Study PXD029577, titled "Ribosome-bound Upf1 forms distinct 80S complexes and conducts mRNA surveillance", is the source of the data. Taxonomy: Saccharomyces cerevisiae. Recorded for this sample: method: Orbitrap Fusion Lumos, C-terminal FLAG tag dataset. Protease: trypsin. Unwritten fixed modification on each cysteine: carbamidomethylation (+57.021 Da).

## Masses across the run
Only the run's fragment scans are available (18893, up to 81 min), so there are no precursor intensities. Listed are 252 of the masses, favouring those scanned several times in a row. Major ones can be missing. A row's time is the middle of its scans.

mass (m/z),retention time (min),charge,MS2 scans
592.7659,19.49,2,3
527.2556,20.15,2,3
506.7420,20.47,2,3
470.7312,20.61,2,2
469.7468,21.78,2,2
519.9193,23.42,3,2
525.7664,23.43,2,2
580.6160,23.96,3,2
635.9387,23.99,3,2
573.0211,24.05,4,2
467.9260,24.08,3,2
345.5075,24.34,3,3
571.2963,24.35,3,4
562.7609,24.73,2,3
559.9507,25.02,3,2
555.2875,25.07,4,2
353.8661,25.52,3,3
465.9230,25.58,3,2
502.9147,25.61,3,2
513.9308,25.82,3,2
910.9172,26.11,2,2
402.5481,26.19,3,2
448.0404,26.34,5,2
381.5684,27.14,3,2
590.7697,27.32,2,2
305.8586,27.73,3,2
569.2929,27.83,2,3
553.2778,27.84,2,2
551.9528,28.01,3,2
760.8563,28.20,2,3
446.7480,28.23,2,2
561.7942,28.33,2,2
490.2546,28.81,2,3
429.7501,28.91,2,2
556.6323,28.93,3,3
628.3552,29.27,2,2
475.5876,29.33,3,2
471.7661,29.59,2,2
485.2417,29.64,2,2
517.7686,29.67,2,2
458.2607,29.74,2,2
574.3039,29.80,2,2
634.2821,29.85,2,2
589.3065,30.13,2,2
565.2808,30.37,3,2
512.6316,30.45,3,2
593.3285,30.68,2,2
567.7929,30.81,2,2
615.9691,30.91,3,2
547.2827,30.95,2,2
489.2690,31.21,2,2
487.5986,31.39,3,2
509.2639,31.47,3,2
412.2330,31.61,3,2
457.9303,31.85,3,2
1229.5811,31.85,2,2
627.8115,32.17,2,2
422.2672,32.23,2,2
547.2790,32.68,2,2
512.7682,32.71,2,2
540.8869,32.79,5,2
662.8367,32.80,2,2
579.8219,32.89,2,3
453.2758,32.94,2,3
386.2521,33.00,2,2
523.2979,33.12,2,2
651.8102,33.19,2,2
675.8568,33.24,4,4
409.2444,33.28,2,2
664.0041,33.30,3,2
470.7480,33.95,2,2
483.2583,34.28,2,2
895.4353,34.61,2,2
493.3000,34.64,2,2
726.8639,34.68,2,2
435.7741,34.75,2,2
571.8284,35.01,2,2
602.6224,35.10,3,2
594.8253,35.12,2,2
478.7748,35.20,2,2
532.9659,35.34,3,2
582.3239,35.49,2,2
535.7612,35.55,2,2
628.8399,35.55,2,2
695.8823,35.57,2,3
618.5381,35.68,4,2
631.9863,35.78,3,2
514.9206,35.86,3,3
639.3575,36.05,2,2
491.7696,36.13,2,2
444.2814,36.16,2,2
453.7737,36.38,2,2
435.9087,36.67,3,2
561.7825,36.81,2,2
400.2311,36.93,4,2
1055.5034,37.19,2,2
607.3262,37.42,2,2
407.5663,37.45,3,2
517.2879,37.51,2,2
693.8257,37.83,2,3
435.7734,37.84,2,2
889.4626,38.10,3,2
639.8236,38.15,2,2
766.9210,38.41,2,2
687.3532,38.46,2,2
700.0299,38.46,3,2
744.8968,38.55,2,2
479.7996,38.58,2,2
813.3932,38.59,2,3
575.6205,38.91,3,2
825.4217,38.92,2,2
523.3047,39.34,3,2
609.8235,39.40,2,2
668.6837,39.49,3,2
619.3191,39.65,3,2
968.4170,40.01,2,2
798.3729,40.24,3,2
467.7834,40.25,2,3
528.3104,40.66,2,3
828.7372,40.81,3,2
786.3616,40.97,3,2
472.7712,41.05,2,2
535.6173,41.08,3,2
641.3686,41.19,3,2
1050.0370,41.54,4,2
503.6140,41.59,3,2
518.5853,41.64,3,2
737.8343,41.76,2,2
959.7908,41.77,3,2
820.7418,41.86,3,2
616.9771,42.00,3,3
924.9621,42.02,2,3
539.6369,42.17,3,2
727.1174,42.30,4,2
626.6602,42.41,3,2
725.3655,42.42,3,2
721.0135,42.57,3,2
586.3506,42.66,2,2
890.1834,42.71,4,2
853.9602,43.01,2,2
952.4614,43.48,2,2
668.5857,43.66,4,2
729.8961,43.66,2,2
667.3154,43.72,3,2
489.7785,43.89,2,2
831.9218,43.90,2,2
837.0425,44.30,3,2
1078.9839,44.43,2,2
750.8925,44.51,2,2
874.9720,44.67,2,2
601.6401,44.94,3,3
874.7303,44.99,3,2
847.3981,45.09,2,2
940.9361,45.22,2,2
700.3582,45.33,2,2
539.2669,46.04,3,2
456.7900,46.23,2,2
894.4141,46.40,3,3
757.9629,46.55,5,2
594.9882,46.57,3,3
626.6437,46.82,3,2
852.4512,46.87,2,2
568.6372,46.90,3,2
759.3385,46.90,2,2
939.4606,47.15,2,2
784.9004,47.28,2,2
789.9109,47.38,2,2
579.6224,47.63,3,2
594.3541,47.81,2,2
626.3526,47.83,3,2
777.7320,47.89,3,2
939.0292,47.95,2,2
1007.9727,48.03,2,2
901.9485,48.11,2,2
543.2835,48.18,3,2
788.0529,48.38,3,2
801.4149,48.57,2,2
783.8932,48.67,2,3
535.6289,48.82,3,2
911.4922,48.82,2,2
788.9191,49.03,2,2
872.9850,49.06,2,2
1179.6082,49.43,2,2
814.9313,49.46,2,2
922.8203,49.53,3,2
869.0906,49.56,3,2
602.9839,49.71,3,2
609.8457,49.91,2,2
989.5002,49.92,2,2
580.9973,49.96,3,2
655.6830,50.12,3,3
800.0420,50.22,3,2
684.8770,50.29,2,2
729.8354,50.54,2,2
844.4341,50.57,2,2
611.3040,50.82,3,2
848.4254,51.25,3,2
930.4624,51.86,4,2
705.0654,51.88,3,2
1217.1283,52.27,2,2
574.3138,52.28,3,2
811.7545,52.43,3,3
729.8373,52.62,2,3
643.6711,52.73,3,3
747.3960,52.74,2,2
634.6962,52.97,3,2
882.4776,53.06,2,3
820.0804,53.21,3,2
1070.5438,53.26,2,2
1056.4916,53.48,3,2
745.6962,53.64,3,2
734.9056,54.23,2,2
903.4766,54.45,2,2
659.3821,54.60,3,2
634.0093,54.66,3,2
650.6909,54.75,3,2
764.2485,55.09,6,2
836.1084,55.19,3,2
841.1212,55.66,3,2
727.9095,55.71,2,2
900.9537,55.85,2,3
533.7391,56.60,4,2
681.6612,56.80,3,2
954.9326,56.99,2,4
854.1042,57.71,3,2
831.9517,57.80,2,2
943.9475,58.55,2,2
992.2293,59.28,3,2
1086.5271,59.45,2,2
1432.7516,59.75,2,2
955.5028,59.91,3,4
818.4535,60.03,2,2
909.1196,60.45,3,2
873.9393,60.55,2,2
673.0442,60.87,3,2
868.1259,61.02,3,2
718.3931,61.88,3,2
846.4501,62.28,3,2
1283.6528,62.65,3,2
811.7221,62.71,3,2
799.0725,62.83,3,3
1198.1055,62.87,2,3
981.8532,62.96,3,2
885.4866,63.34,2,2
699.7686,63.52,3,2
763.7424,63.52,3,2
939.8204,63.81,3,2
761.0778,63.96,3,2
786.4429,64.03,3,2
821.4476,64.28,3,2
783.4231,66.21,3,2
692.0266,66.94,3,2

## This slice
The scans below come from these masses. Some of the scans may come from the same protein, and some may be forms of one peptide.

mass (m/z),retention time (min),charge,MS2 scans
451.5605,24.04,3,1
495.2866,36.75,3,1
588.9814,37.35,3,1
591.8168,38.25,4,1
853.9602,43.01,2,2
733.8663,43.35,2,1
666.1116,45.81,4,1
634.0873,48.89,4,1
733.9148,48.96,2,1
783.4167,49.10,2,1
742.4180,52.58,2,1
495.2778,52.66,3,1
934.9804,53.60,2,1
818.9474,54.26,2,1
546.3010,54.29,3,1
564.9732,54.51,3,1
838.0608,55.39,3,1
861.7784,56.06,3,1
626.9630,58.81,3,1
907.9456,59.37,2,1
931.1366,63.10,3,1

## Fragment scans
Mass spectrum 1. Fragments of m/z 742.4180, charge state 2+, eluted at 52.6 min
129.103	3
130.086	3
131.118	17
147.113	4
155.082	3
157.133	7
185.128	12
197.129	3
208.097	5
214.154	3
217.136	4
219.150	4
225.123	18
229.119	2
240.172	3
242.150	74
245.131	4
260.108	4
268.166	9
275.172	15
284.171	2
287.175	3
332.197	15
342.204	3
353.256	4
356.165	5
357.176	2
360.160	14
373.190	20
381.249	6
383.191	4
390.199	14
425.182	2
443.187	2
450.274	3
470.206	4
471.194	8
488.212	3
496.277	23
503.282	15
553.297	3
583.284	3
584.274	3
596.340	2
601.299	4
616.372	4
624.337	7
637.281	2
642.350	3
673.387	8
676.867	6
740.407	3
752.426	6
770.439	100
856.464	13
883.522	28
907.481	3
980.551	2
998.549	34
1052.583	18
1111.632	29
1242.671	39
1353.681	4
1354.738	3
Peak annotations: 129.103 -> y1-H2O; 130.086 -> y1-NH3; 147.113 -> y1; 155.082 -> int PG; 214.154 -> a2; 217.136 -> int ML-CO; 225.123 -> b2-NH3; 229.119 -> int LD; 242.150 -> b2; 245.131 -> int ML; 260.108 -> int QM; 268.166 -> int LPG; 275.172 -> y3; 342.204 -> int LDL; 356.165 -> b3-NH3; 357.176 -> int IDGA; 360.160 -> int MLD; 373.190 -> b3; 381.249 -> int LPGI; 383.191 -> int DLPG; 390.199 -> y4; 496.277 -> int PGIID; 503.282 -> y5; 553.297 -> int PGIIDG; 583.284 -> b5-H2O; 584.274 -> b5-NH3; 601.299 -> b5; 616.372 -> y6; 673.387 -> y7; 676.867 -> y13-H2O 2+; 752.426 -> y8-H2O; 770.439 -> y8; 883.522 -> y9; 998.549 -> y10; 1111.632 -> y11; 1242.671 -> y12
Candidates, best first:
- IQMLDLPGIIDGAK [90%]

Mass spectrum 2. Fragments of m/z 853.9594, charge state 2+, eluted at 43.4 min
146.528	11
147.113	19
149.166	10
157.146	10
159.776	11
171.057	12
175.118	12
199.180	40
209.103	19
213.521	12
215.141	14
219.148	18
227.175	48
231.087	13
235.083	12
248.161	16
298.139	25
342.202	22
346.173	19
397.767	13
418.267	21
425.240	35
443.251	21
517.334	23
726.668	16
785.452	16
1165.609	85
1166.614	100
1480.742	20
Peak annotations: 147.113 -> y1; 199.180 -> a2; 227.175 -> b2; 248.161 -> y2; 342.202 -> b3; 346.173 -> int PFT; 425.240 -> b4-H2O; 443.251 -> b4; 517.334 -> y5; 1165.609 -> y11; 1166.614 -> y11 isotope; 1480.742 -> y14
Candidates, best first:
- IIDTVPFTSTDGVLTK [90%]

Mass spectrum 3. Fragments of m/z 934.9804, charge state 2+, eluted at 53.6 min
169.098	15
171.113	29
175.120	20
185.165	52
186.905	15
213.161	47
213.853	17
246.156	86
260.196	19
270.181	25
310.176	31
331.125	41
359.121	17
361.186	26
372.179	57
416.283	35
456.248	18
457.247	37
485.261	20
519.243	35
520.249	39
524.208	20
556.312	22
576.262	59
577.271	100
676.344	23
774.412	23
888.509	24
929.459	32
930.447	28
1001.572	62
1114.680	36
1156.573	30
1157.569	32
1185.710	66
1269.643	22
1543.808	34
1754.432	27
Peak annotations: 171.113 -> b2; 270.181 -> b3; 310.176 -> y2; 457.247 -> y3; 556.312 -> y4; 929.459 -> y7; 1156.573 -> y9; 1157.569 -> y9 isotope; 1269.643 -> y10
Candidates, best first:
- GLVSQDINIMQNVFYK [99%]

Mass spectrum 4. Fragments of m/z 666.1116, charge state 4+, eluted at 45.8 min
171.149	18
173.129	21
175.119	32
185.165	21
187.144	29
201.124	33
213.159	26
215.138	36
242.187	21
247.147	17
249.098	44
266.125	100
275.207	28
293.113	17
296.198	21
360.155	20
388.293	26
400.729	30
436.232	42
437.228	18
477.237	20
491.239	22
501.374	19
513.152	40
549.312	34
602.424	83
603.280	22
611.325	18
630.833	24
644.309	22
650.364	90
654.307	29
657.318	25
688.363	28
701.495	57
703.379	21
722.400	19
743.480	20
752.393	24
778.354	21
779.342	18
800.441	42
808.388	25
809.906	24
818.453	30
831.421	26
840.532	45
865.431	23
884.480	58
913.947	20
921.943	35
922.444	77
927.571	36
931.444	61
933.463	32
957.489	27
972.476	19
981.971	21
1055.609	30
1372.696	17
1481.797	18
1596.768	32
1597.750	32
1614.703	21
Peak annotations: 249.098 -> b2-NH3; 266.125 -> b2; 275.207 -> y2; 388.293 -> y3; 491.239 -> b4; 501.374 -> y4; 602.424 -> y5; 630.833 -> b11 2+; 654.307 -> b5; 701.495 -> y6; 922.444 -> b16-H2O 2+; 931.444 -> b16 2+; 972.476 -> b17-NH3 2+
Candidates, best first:
- HQPQYVGLSHILEDEDVVTILKK [90%]

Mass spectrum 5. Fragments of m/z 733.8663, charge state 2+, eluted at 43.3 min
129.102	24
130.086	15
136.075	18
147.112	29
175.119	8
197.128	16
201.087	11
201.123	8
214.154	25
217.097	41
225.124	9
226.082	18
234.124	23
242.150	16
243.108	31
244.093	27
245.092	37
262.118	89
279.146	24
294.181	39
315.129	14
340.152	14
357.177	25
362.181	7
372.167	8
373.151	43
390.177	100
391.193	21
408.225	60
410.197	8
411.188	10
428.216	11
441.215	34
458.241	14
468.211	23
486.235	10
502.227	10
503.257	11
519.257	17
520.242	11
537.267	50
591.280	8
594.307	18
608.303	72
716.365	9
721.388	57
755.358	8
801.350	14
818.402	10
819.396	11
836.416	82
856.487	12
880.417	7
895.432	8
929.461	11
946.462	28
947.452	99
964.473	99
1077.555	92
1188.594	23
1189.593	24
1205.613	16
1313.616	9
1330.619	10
Peak annotations: 129.102 -> y1-H2O; 130.086 -> y1-NH3; 147.112 -> y1; 201.087 -> int AE; 214.154 -> int QI-CO; 234.124 -> a2; 242.150 -> int QI; 243.108 -> int NQ; 244.093 -> int QD; 245.092 -> b2-NH3; 262.118 -> b2; 294.181 -> y2; 315.129 -> int AEN; 357.177 -> int IQD; 362.181 -> a3; 372.167 -> b3-H2O; 373.151 -> b3-NH3; 390.177 -> b3; 391.193 -> y3-NH3; 408.225 -> y3; 410.197 -> y7-NH3 2+; 428.216 -> int QDLA; 486.235 -> b4-NH3; 503.257 -> b4; 519.257 -> y4-H2O; 520.242 -> y4-NH3; 537.267 -> y4; 591.280 -> y5-NH3; 594.307 -> y10-H2O 2+; 608.303 -> y5; 721.388 -> y6; 818.402 -> y7-H2O; 819.396 -> y7-NH3; 836.416 -> y7; 946.462 -> y8-H2O; 947.452 -> y8-NH3; 964.473 -> y8; 1077.555 -> y9; 1188.594 -> y10-NH3; 1189.593 -> y10-NH3 isotope; 1205.613 -> y10
Candidates, best first:
- FNQIQDLAENFK [99%]

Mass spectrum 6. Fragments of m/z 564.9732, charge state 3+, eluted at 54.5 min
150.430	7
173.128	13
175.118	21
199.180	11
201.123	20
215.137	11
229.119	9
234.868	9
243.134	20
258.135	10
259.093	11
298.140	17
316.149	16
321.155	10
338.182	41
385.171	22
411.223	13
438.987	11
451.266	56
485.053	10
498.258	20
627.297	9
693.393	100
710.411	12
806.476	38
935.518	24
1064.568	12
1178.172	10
Peak annotations: 175.118 -> y1; 201.123 -> a2; 215.137 -> int IE-CO; 229.119 -> b2; 243.134 -> int IE; 259.093 -> int EE; 298.140 -> b3-H2O; 316.149 -> b3; 321.155 -> y2-NH3; 338.182 -> y2; 411.223 -> b4-H2O; 451.266 -> y3; 498.258 -> b5-H2O; 693.393 -> y5; 806.476 -> y6; 935.518 -> y7; 1064.568 -> y8
Candidates, best first:
- IDSLSIEELELLYR [99%]

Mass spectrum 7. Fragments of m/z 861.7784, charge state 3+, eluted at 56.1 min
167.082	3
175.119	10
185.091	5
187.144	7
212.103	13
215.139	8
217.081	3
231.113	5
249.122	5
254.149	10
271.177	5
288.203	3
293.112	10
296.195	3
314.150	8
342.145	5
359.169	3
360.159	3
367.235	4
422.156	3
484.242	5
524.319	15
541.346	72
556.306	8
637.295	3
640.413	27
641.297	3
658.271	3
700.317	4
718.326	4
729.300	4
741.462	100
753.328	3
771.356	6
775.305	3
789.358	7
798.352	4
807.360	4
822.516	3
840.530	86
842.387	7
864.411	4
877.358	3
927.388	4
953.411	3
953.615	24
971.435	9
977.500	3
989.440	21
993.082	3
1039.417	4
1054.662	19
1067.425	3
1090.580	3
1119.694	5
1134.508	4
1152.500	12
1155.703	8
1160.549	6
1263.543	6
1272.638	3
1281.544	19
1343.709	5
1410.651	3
Peak annotations: 175.119 -> y1; 187.144 -> a2; 215.139 -> b2; 217.081 -> int ES; 231.113 -> int FT-H2O; 249.122 -> int FT; 254.149 -> b3-H2O; 271.177 -> y5 2+; 288.203 -> y2; 293.112 -> int EY; 367.235 -> int PGVI; 422.156 -> int EYE; 484.242 -> b5-H2O; 524.319 -> y5-NH3; 541.346 -> y5; 640.413 -> y6; 700.317 -> b7-H2O; 718.326 -> b7; 741.462 -> y7; 771.356 -> b8-H2O; 789.358 -> b8; 822.516 -> y8-H2O; 840.530 -> y8; 842.387 -> b9-H2O; 953.615 -> y9; 971.435 -> b10-H2O; 989.440 -> b10; 1054.662 -> y10; 1152.500 -> b11; 1155.703 -> y11; 1263.543 -> b12-H2O; 1281.544 -> b12
Candidates, best first:
- LTGTESEAAEYEFTTLVTVPGVIR [99%]

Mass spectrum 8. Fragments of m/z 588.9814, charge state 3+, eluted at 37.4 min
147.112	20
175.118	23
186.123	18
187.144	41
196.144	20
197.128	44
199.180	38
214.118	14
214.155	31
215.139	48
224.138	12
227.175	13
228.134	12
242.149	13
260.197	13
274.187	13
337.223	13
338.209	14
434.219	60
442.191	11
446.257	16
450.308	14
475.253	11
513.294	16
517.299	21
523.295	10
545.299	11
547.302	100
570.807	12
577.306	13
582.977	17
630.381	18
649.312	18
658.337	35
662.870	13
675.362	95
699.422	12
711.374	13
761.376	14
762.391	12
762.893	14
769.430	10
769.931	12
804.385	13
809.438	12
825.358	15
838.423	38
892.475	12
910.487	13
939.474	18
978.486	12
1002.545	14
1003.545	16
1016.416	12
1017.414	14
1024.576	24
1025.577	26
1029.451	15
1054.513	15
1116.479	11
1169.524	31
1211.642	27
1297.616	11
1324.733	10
Peak annotations: 175.118 -> y1; 199.180 -> int LL-CO; 214.155 -> a2; 224.138 -> b2-H2O; 227.175 -> int LL; 242.149 -> b2; 274.187 -> y2; 337.223 -> b3-H2O; 338.209 -> b3-NH3; 434.219 -> y3; 450.308 -> b4-H2O; 547.302 -> y4; 582.977 -> p-H2O 3+; 649.312 -> y10 2+; 658.337 -> y5-NH3; 675.362 -> y5; 762.391 -> y12 2+; 762.893 -> y12 2+ isotope; 809.438 -> b7-NH3; 838.423 -> y6; 910.487 -> b8-NH3; 939.474 -> y7; 1169.524 -> y9; 1297.616 -> y10
Candidates, best first:
- QLLLKDDTYQLCVR [99%]

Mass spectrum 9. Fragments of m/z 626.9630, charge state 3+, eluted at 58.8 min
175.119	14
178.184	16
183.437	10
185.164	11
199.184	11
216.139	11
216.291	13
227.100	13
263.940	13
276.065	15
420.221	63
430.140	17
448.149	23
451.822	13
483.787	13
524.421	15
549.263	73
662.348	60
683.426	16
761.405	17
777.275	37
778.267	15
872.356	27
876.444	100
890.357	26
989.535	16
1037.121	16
Peak annotations: 175.119 -> y1; 276.065 -> b2; 420.221 -> y4; 430.140 -> b4-H2O; 448.149 -> b4; 549.263 -> y5; 662.348 -> y6; 777.275 -> b7; 876.444 -> y8; 890.357 -> b8; 989.535 -> y9
Candidates, best first:
- CDATVDDLIDVLEASSR [99%]

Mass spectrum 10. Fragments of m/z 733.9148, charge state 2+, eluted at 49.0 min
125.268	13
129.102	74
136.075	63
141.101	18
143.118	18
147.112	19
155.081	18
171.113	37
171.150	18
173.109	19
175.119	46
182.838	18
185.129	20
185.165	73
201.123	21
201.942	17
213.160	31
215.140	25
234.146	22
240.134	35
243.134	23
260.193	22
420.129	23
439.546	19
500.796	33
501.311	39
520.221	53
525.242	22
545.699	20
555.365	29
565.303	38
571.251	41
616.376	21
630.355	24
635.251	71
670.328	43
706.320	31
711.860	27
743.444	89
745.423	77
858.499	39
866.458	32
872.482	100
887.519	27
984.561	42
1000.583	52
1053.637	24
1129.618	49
Peak annotations: 175.119 -> y1; 500.796 -> y9 2+; 501.311 -> y5; 565.303 -> y10 2+; 630.355 -> y6; 743.444 -> y7; 872.482 -> y8; 1000.583 -> y9; 1129.618 -> y10
Candidates, best first:
- (pyro)-QIIEKELEGVGIR [99%]

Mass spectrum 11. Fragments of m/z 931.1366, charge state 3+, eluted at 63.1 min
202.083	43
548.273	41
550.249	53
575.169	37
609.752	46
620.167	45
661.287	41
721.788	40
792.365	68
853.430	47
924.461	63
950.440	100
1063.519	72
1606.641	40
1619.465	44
Peak annotations: 202.083 -> int NS; 550.249 -> y5; 661.287 -> y6-H2O; 792.365 -> y7; 950.440 -> y9; 1063.519 -> y10
Candidates, best first:
- VKDLEEVINSEETEILSAIESDSNK [60%]

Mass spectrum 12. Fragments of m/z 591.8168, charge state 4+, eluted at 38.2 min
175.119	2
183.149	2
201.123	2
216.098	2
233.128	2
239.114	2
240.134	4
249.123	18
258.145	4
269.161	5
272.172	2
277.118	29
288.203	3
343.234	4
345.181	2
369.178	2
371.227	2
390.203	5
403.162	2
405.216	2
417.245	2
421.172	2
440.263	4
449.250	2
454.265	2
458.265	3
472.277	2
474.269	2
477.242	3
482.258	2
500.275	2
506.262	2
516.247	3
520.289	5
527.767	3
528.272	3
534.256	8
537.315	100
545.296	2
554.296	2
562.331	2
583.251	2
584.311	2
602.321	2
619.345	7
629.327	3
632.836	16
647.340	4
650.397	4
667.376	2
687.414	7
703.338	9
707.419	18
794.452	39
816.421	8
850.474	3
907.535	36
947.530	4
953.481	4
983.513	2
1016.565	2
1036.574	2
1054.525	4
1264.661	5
Peak annotations: 175.119 -> y1; 240.134 -> b2-H2O; 258.145 -> b2; 288.203 -> y2; 417.245 -> y3; 477.242 -> y8 2+; 527.767 -> y9 2+; 528.272 -> y9 2+ isotope; 554.296 -> b6-H2O; 584.311 -> y10 2+; 632.836 -> y11 2+; 667.376 -> b7-H2O; 703.338 -> y6; 816.421 -> y7; 953.481 -> y8; 983.513 -> b10-H2O; 1054.525 -> y9; 1264.661 -> y11
Candidates, best first:
- EKGGISITNTVPLTHLGNDEIR [90%]

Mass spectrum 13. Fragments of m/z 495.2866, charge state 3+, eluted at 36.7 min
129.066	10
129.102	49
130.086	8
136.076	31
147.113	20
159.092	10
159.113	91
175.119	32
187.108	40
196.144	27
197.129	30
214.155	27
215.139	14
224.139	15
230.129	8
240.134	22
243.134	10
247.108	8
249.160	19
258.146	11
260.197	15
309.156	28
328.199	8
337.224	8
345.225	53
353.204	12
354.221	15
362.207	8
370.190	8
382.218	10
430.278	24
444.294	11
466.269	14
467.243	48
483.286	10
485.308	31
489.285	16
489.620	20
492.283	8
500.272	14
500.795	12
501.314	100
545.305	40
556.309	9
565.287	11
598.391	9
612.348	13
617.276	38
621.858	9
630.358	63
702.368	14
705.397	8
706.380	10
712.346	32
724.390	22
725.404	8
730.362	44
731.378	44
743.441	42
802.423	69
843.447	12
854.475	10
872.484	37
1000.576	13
Against scan 10, the neutral mass is about 17.02 Da heavier. The peaks in common include that scan's y1, y5, y6, y7, y8, y9 and y9 2+.
Peak annotations: 175.119 -> y1; 214.155 -> a2; 224.139 -> b2-H2O; 328.199 -> y3-NH3; 337.224 -> b3-H2O; 345.225 -> y3; 362.207 -> b6-H2O 2+; 444.294 -> y4; 466.269 -> b4-H2O; 489.285 -> p-H2O 3+; 489.620 -> p-H2O 3+ isotope; 500.272 -> int IEKE; 500.795 -> y9 2+; 501.314 -> y5; 556.309 -> y10-H2O 2+; 612.348 -> y6-H2O; 621.858 -> y11 2+; 630.358 -> y6; 724.390 -> b6-NH3; 743.441 -> y7; 854.475 -> y8-H2O; 872.484 -> y8; 1000.576 -> y9
Candidates, best first:
- QIIEKELEGVGIR [99%]

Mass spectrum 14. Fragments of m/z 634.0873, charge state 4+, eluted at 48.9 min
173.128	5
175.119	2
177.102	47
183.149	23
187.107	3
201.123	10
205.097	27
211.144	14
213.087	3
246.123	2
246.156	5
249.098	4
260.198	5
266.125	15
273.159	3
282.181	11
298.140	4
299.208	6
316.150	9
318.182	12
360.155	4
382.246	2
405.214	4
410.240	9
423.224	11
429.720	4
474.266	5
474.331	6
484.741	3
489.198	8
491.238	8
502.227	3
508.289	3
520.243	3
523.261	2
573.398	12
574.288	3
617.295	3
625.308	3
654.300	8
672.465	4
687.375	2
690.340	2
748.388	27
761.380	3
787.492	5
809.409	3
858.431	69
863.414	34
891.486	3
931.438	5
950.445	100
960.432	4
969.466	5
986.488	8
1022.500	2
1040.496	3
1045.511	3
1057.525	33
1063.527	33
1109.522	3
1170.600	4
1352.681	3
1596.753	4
Against scan 4, this peptide measures about 128.10 Da lighter. Recurring here: scan 4's b2, b4, b5 and b16 2+. Moved by the same mass: scan 4's y3 to 260.198 (y2 here), y5 to 474.331 (y4 here), y6 to 573.398 (y5 here).
Peak annotations: 246.123 -> b4 2+; 249.098 -> b2-NH3; 260.198 -> y2; 266.125 -> b2; 474.331 -> y4; 491.238 -> b4; 573.398 -> y5; 574.288 -> b10 2+; 654.300 -> b5; 672.465 -> y6; 687.375 -> b12 2+; 787.492 -> y7; 809.409 -> b14 2+; 931.438 -> b16 2+
Candidates, best first:
- HQPQYVGLSHILEDEDVVTILK [90%]

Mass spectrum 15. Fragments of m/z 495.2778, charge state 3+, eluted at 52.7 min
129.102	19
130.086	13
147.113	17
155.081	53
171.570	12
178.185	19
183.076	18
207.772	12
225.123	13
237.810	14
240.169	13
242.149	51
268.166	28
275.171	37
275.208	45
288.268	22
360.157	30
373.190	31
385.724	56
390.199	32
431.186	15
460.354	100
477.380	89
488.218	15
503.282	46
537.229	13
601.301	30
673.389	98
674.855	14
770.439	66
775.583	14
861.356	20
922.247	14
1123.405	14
The same neutral mass as scan 1, in a different charge state and at about the same time. The peaks in common include that scan's b3, b5, y1, y3, y4, y5, y7 and y8.
Peak annotations: 129.102 -> y1-H2O; 130.086 -> y1-NH3; 147.113 -> y1; 155.081 -> int PG; 225.123 -> b2-NH3; 242.149 -> b2; 268.166 -> int LPG; 275.171 -> y3; 360.157 -> int MLD; 373.190 -> b3; 385.724 -> y8 2+; 390.199 -> y4; 488.218 -> int QMLD; 503.282 -> y5; 601.301 -> b5; 673.389 -> y7; 770.439 -> y8
Candidates, best first:
- IQMLDLPGIIDGAK [99%]

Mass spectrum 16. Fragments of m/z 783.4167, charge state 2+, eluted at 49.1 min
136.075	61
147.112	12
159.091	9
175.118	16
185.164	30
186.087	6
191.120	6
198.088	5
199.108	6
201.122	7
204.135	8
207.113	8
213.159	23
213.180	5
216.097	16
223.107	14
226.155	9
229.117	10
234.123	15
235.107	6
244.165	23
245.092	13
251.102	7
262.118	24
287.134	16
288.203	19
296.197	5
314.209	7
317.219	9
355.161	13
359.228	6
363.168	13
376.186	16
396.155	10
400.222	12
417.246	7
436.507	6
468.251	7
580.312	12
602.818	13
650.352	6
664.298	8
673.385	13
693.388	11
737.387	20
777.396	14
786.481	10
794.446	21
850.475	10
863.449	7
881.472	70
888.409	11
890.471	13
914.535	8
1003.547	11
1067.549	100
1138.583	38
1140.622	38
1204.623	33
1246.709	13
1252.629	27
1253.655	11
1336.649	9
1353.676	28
Peak annotations: 136.075 -> imm Y; 159.091 -> imm W; 175.118 -> y1; 185.164 -> a2; 186.087 -> int NA; 198.088 -> int TN-H2O; 213.159 -> b2; 216.097 -> int TN; 287.134 -> int TNA; 288.203 -> y2; 296.197 -> b3-H2O; 314.209 -> b3; 400.222 -> y3-NH3; 417.246 -> y3; 580.312 -> y4; 693.388 -> y5; 794.446 -> y6; 863.449 -> y7-H2O; 881.472 -> y7; 1067.549 -> y8; 1138.583 -> y9; 1252.629 -> y10; 1336.649 -> y11-NH3; 1353.676 -> y11
Candidates, best first:
- VLTNAWSTLYEIR [99%]

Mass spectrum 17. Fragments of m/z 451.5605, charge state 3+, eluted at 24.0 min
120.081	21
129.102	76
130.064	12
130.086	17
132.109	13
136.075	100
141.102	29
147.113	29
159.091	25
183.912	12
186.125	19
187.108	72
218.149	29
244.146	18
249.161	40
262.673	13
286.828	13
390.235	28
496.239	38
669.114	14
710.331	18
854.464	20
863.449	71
Peak annotations: 129.102 -> y1-H2O; 130.086 -> y1-NH3; 136.075 -> imm Y; 147.113 -> y1; 186.125 -> b2; 218.149 -> y2; 496.239 -> y4; 710.331 -> y6
Candidates, best first:
- GKESLQDVYDAK [90%]

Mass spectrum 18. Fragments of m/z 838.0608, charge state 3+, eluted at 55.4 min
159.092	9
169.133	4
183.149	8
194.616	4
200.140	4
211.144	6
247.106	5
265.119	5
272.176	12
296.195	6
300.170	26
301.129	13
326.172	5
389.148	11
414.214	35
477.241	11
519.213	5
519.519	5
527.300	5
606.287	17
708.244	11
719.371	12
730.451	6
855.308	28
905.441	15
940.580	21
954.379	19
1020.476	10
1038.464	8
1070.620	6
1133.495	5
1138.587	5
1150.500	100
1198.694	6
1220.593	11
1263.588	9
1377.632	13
Peak annotations: 159.092 -> imm W; 265.119 -> a2; 389.148 -> b3-H2O; 477.241 -> y4; 606.287 -> y5; 719.371 -> y6; 905.441 -> y7; 1020.476 -> y8; 1220.593 -> y10
Candidates, best first:
- EYNLPLMSQSESLDWLENSTR [90%]

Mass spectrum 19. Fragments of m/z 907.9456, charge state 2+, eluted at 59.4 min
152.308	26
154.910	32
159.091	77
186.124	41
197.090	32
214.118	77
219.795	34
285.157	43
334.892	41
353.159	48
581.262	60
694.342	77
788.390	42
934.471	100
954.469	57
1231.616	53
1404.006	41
Peak annotations: 159.091 -> imm W; 186.124 -> a2; 197.090 -> b2-NH3; 214.118 -> b2; 581.262 -> y5; 694.342 -> y6; 1231.616 -> y10
Candidates, best first:
- VNPSWYNFIISSMEK [90%]

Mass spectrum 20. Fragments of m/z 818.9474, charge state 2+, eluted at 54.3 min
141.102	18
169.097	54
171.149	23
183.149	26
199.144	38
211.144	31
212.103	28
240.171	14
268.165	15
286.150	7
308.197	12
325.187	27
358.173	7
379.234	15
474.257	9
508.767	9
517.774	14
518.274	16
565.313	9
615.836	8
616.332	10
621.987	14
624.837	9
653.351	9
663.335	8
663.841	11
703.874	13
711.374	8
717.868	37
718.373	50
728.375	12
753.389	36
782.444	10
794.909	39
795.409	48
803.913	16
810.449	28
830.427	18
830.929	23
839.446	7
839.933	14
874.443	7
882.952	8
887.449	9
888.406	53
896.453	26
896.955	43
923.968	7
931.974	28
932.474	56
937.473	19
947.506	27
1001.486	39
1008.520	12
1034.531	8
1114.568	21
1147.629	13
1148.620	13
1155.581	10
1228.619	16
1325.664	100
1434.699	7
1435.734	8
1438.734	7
Peak annotations: 171.149 -> a2; 199.144 -> b2; 325.187 -> int IPN; 565.313 -> y4; 663.335 -> y10 2+; 663.841 -> y10 2+ isotope; 711.374 -> y11-NH3 2+; 728.375 -> y5; 810.449 -> p-NH3 2+; 888.406 -> y6; 1001.486 -> y7; 1114.568 -> y8; 1228.619 -> y9; 1325.664 -> y10; 1438.734 -> y11
Candidates, best first:
- VVIPNLLCYYNLR [99%]

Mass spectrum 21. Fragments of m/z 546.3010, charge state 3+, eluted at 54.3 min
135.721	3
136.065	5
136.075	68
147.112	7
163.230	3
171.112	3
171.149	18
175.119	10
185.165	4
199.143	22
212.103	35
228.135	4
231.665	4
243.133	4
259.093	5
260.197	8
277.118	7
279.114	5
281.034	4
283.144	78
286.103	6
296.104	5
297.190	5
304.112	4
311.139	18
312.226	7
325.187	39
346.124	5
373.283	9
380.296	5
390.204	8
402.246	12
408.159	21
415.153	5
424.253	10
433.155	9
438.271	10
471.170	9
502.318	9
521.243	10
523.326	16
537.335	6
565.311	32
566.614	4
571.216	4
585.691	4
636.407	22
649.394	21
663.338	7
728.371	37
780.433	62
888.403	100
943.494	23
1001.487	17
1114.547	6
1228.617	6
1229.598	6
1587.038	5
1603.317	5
The same neutral mass as scan 20, in a different charge state and at about the same time. Recurring here: scan 20's b2, y4, y5, y6, y7, y9 and y10 2+.
Peak annotations: 136.075 -> imm Y; 171.149 -> a2; 175.119 -> y1; 199.143 -> b2; 212.103 -> int PN; 228.135 -> int NL; 312.226 -> b3; 325.187 -> int IPN; 402.246 -> y3; 424.253 -> int VIPN; 438.271 -> int IPNL; 523.326 -> b5; 565.311 -> y4; 636.407 -> b6; 663.338 -> y10 2+; 728.371 -> y5; 888.403 -> y6; 1001.487 -> y7; 1228.617 -> y9
Candidates, best first:
- VVIPNLLCYYNLR [99%]
Likely co-fragmented peptide: FYMFELLK [z=2] - 147.112 -> y1; 260.197 -> y2; 311.139 -> b2; 373.283 -> y3; 649.394 -> y5; 780.433 -> y6; 943.494 -> y7

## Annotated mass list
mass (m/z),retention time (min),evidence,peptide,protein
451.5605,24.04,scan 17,GKESLQDVYDAK,TCD2
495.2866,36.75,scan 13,QIIEKELEGVGIR,RBG1
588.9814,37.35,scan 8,QLLLKDDTYQLCVR,RPN3
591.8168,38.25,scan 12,EKGGISITNTVPLTHLGNDEIR,RBG1
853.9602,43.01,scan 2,IIDTVPFTSTDGVLTK,NAM2
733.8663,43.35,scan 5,FNQIQDLAENFK,YPP1
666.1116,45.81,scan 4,HQPQYVGLSHILEDEDVVTILKK,RBG1
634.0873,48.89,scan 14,HQPQYVGLSHILEDEDVVTILK,RBG1
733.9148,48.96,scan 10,(pyro)-QIIEKELEGVGIR,RBG1
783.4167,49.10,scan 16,VLTNAWSTLYEIR,YPP1
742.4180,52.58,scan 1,IQMLDLPGIIDGAK,RBG1
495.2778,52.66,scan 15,IQMLDLPGIIDGAK,RBG1
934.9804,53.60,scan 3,GLVSQDINIMQNVFYK,YPP1
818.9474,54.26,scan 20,VVIPNLLCYYNLR,RPN3
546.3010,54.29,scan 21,VVIPNLLCYYNLR,RPN3
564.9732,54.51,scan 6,IDSLSIEELELLYR,RBG1
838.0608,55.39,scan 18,EYNLPLMSQSESLDWLENSTR,YPP1
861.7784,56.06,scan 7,LTGTESEAAEYEFTTLVTVPGVIR,RBG1
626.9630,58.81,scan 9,CDATVDDLIDVLEASSR,RBG1
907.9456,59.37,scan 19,VNPSWYNFIISSMEK,YPP1
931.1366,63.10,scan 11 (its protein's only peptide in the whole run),VKDLEEVINSEETEILSAIESDSNK (uncertain),"NOP53, if the peptide is right (rests on one peptide)"

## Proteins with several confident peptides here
- Scans 1, 4, 6, 7, 9, 10, 12, 13, 14 and 15: 8 peptides of Ribosome-interacting GTPase 1 (RBG1, P39729). These scans cover residues 85-108, 114-127, 160-172, 186-207, 224-240, 252-265 and 347-369 of its 369 residues.
- Scans 3, 5, 16, 18 and 19: 5 peptides of Cargo-transport protein YPP1 (YPP1, P46951). These scans cover residues 155-170, 200-211, 287-301, 404-424 and 434-446 of its 817 residues.
- Scans 8, 20 and 21: 2 peptides of 26S proteasome regulatory subunit RPN3 (RPN3, P40016). These scans cover residues 162-174 and 369-382 of its 523 residues.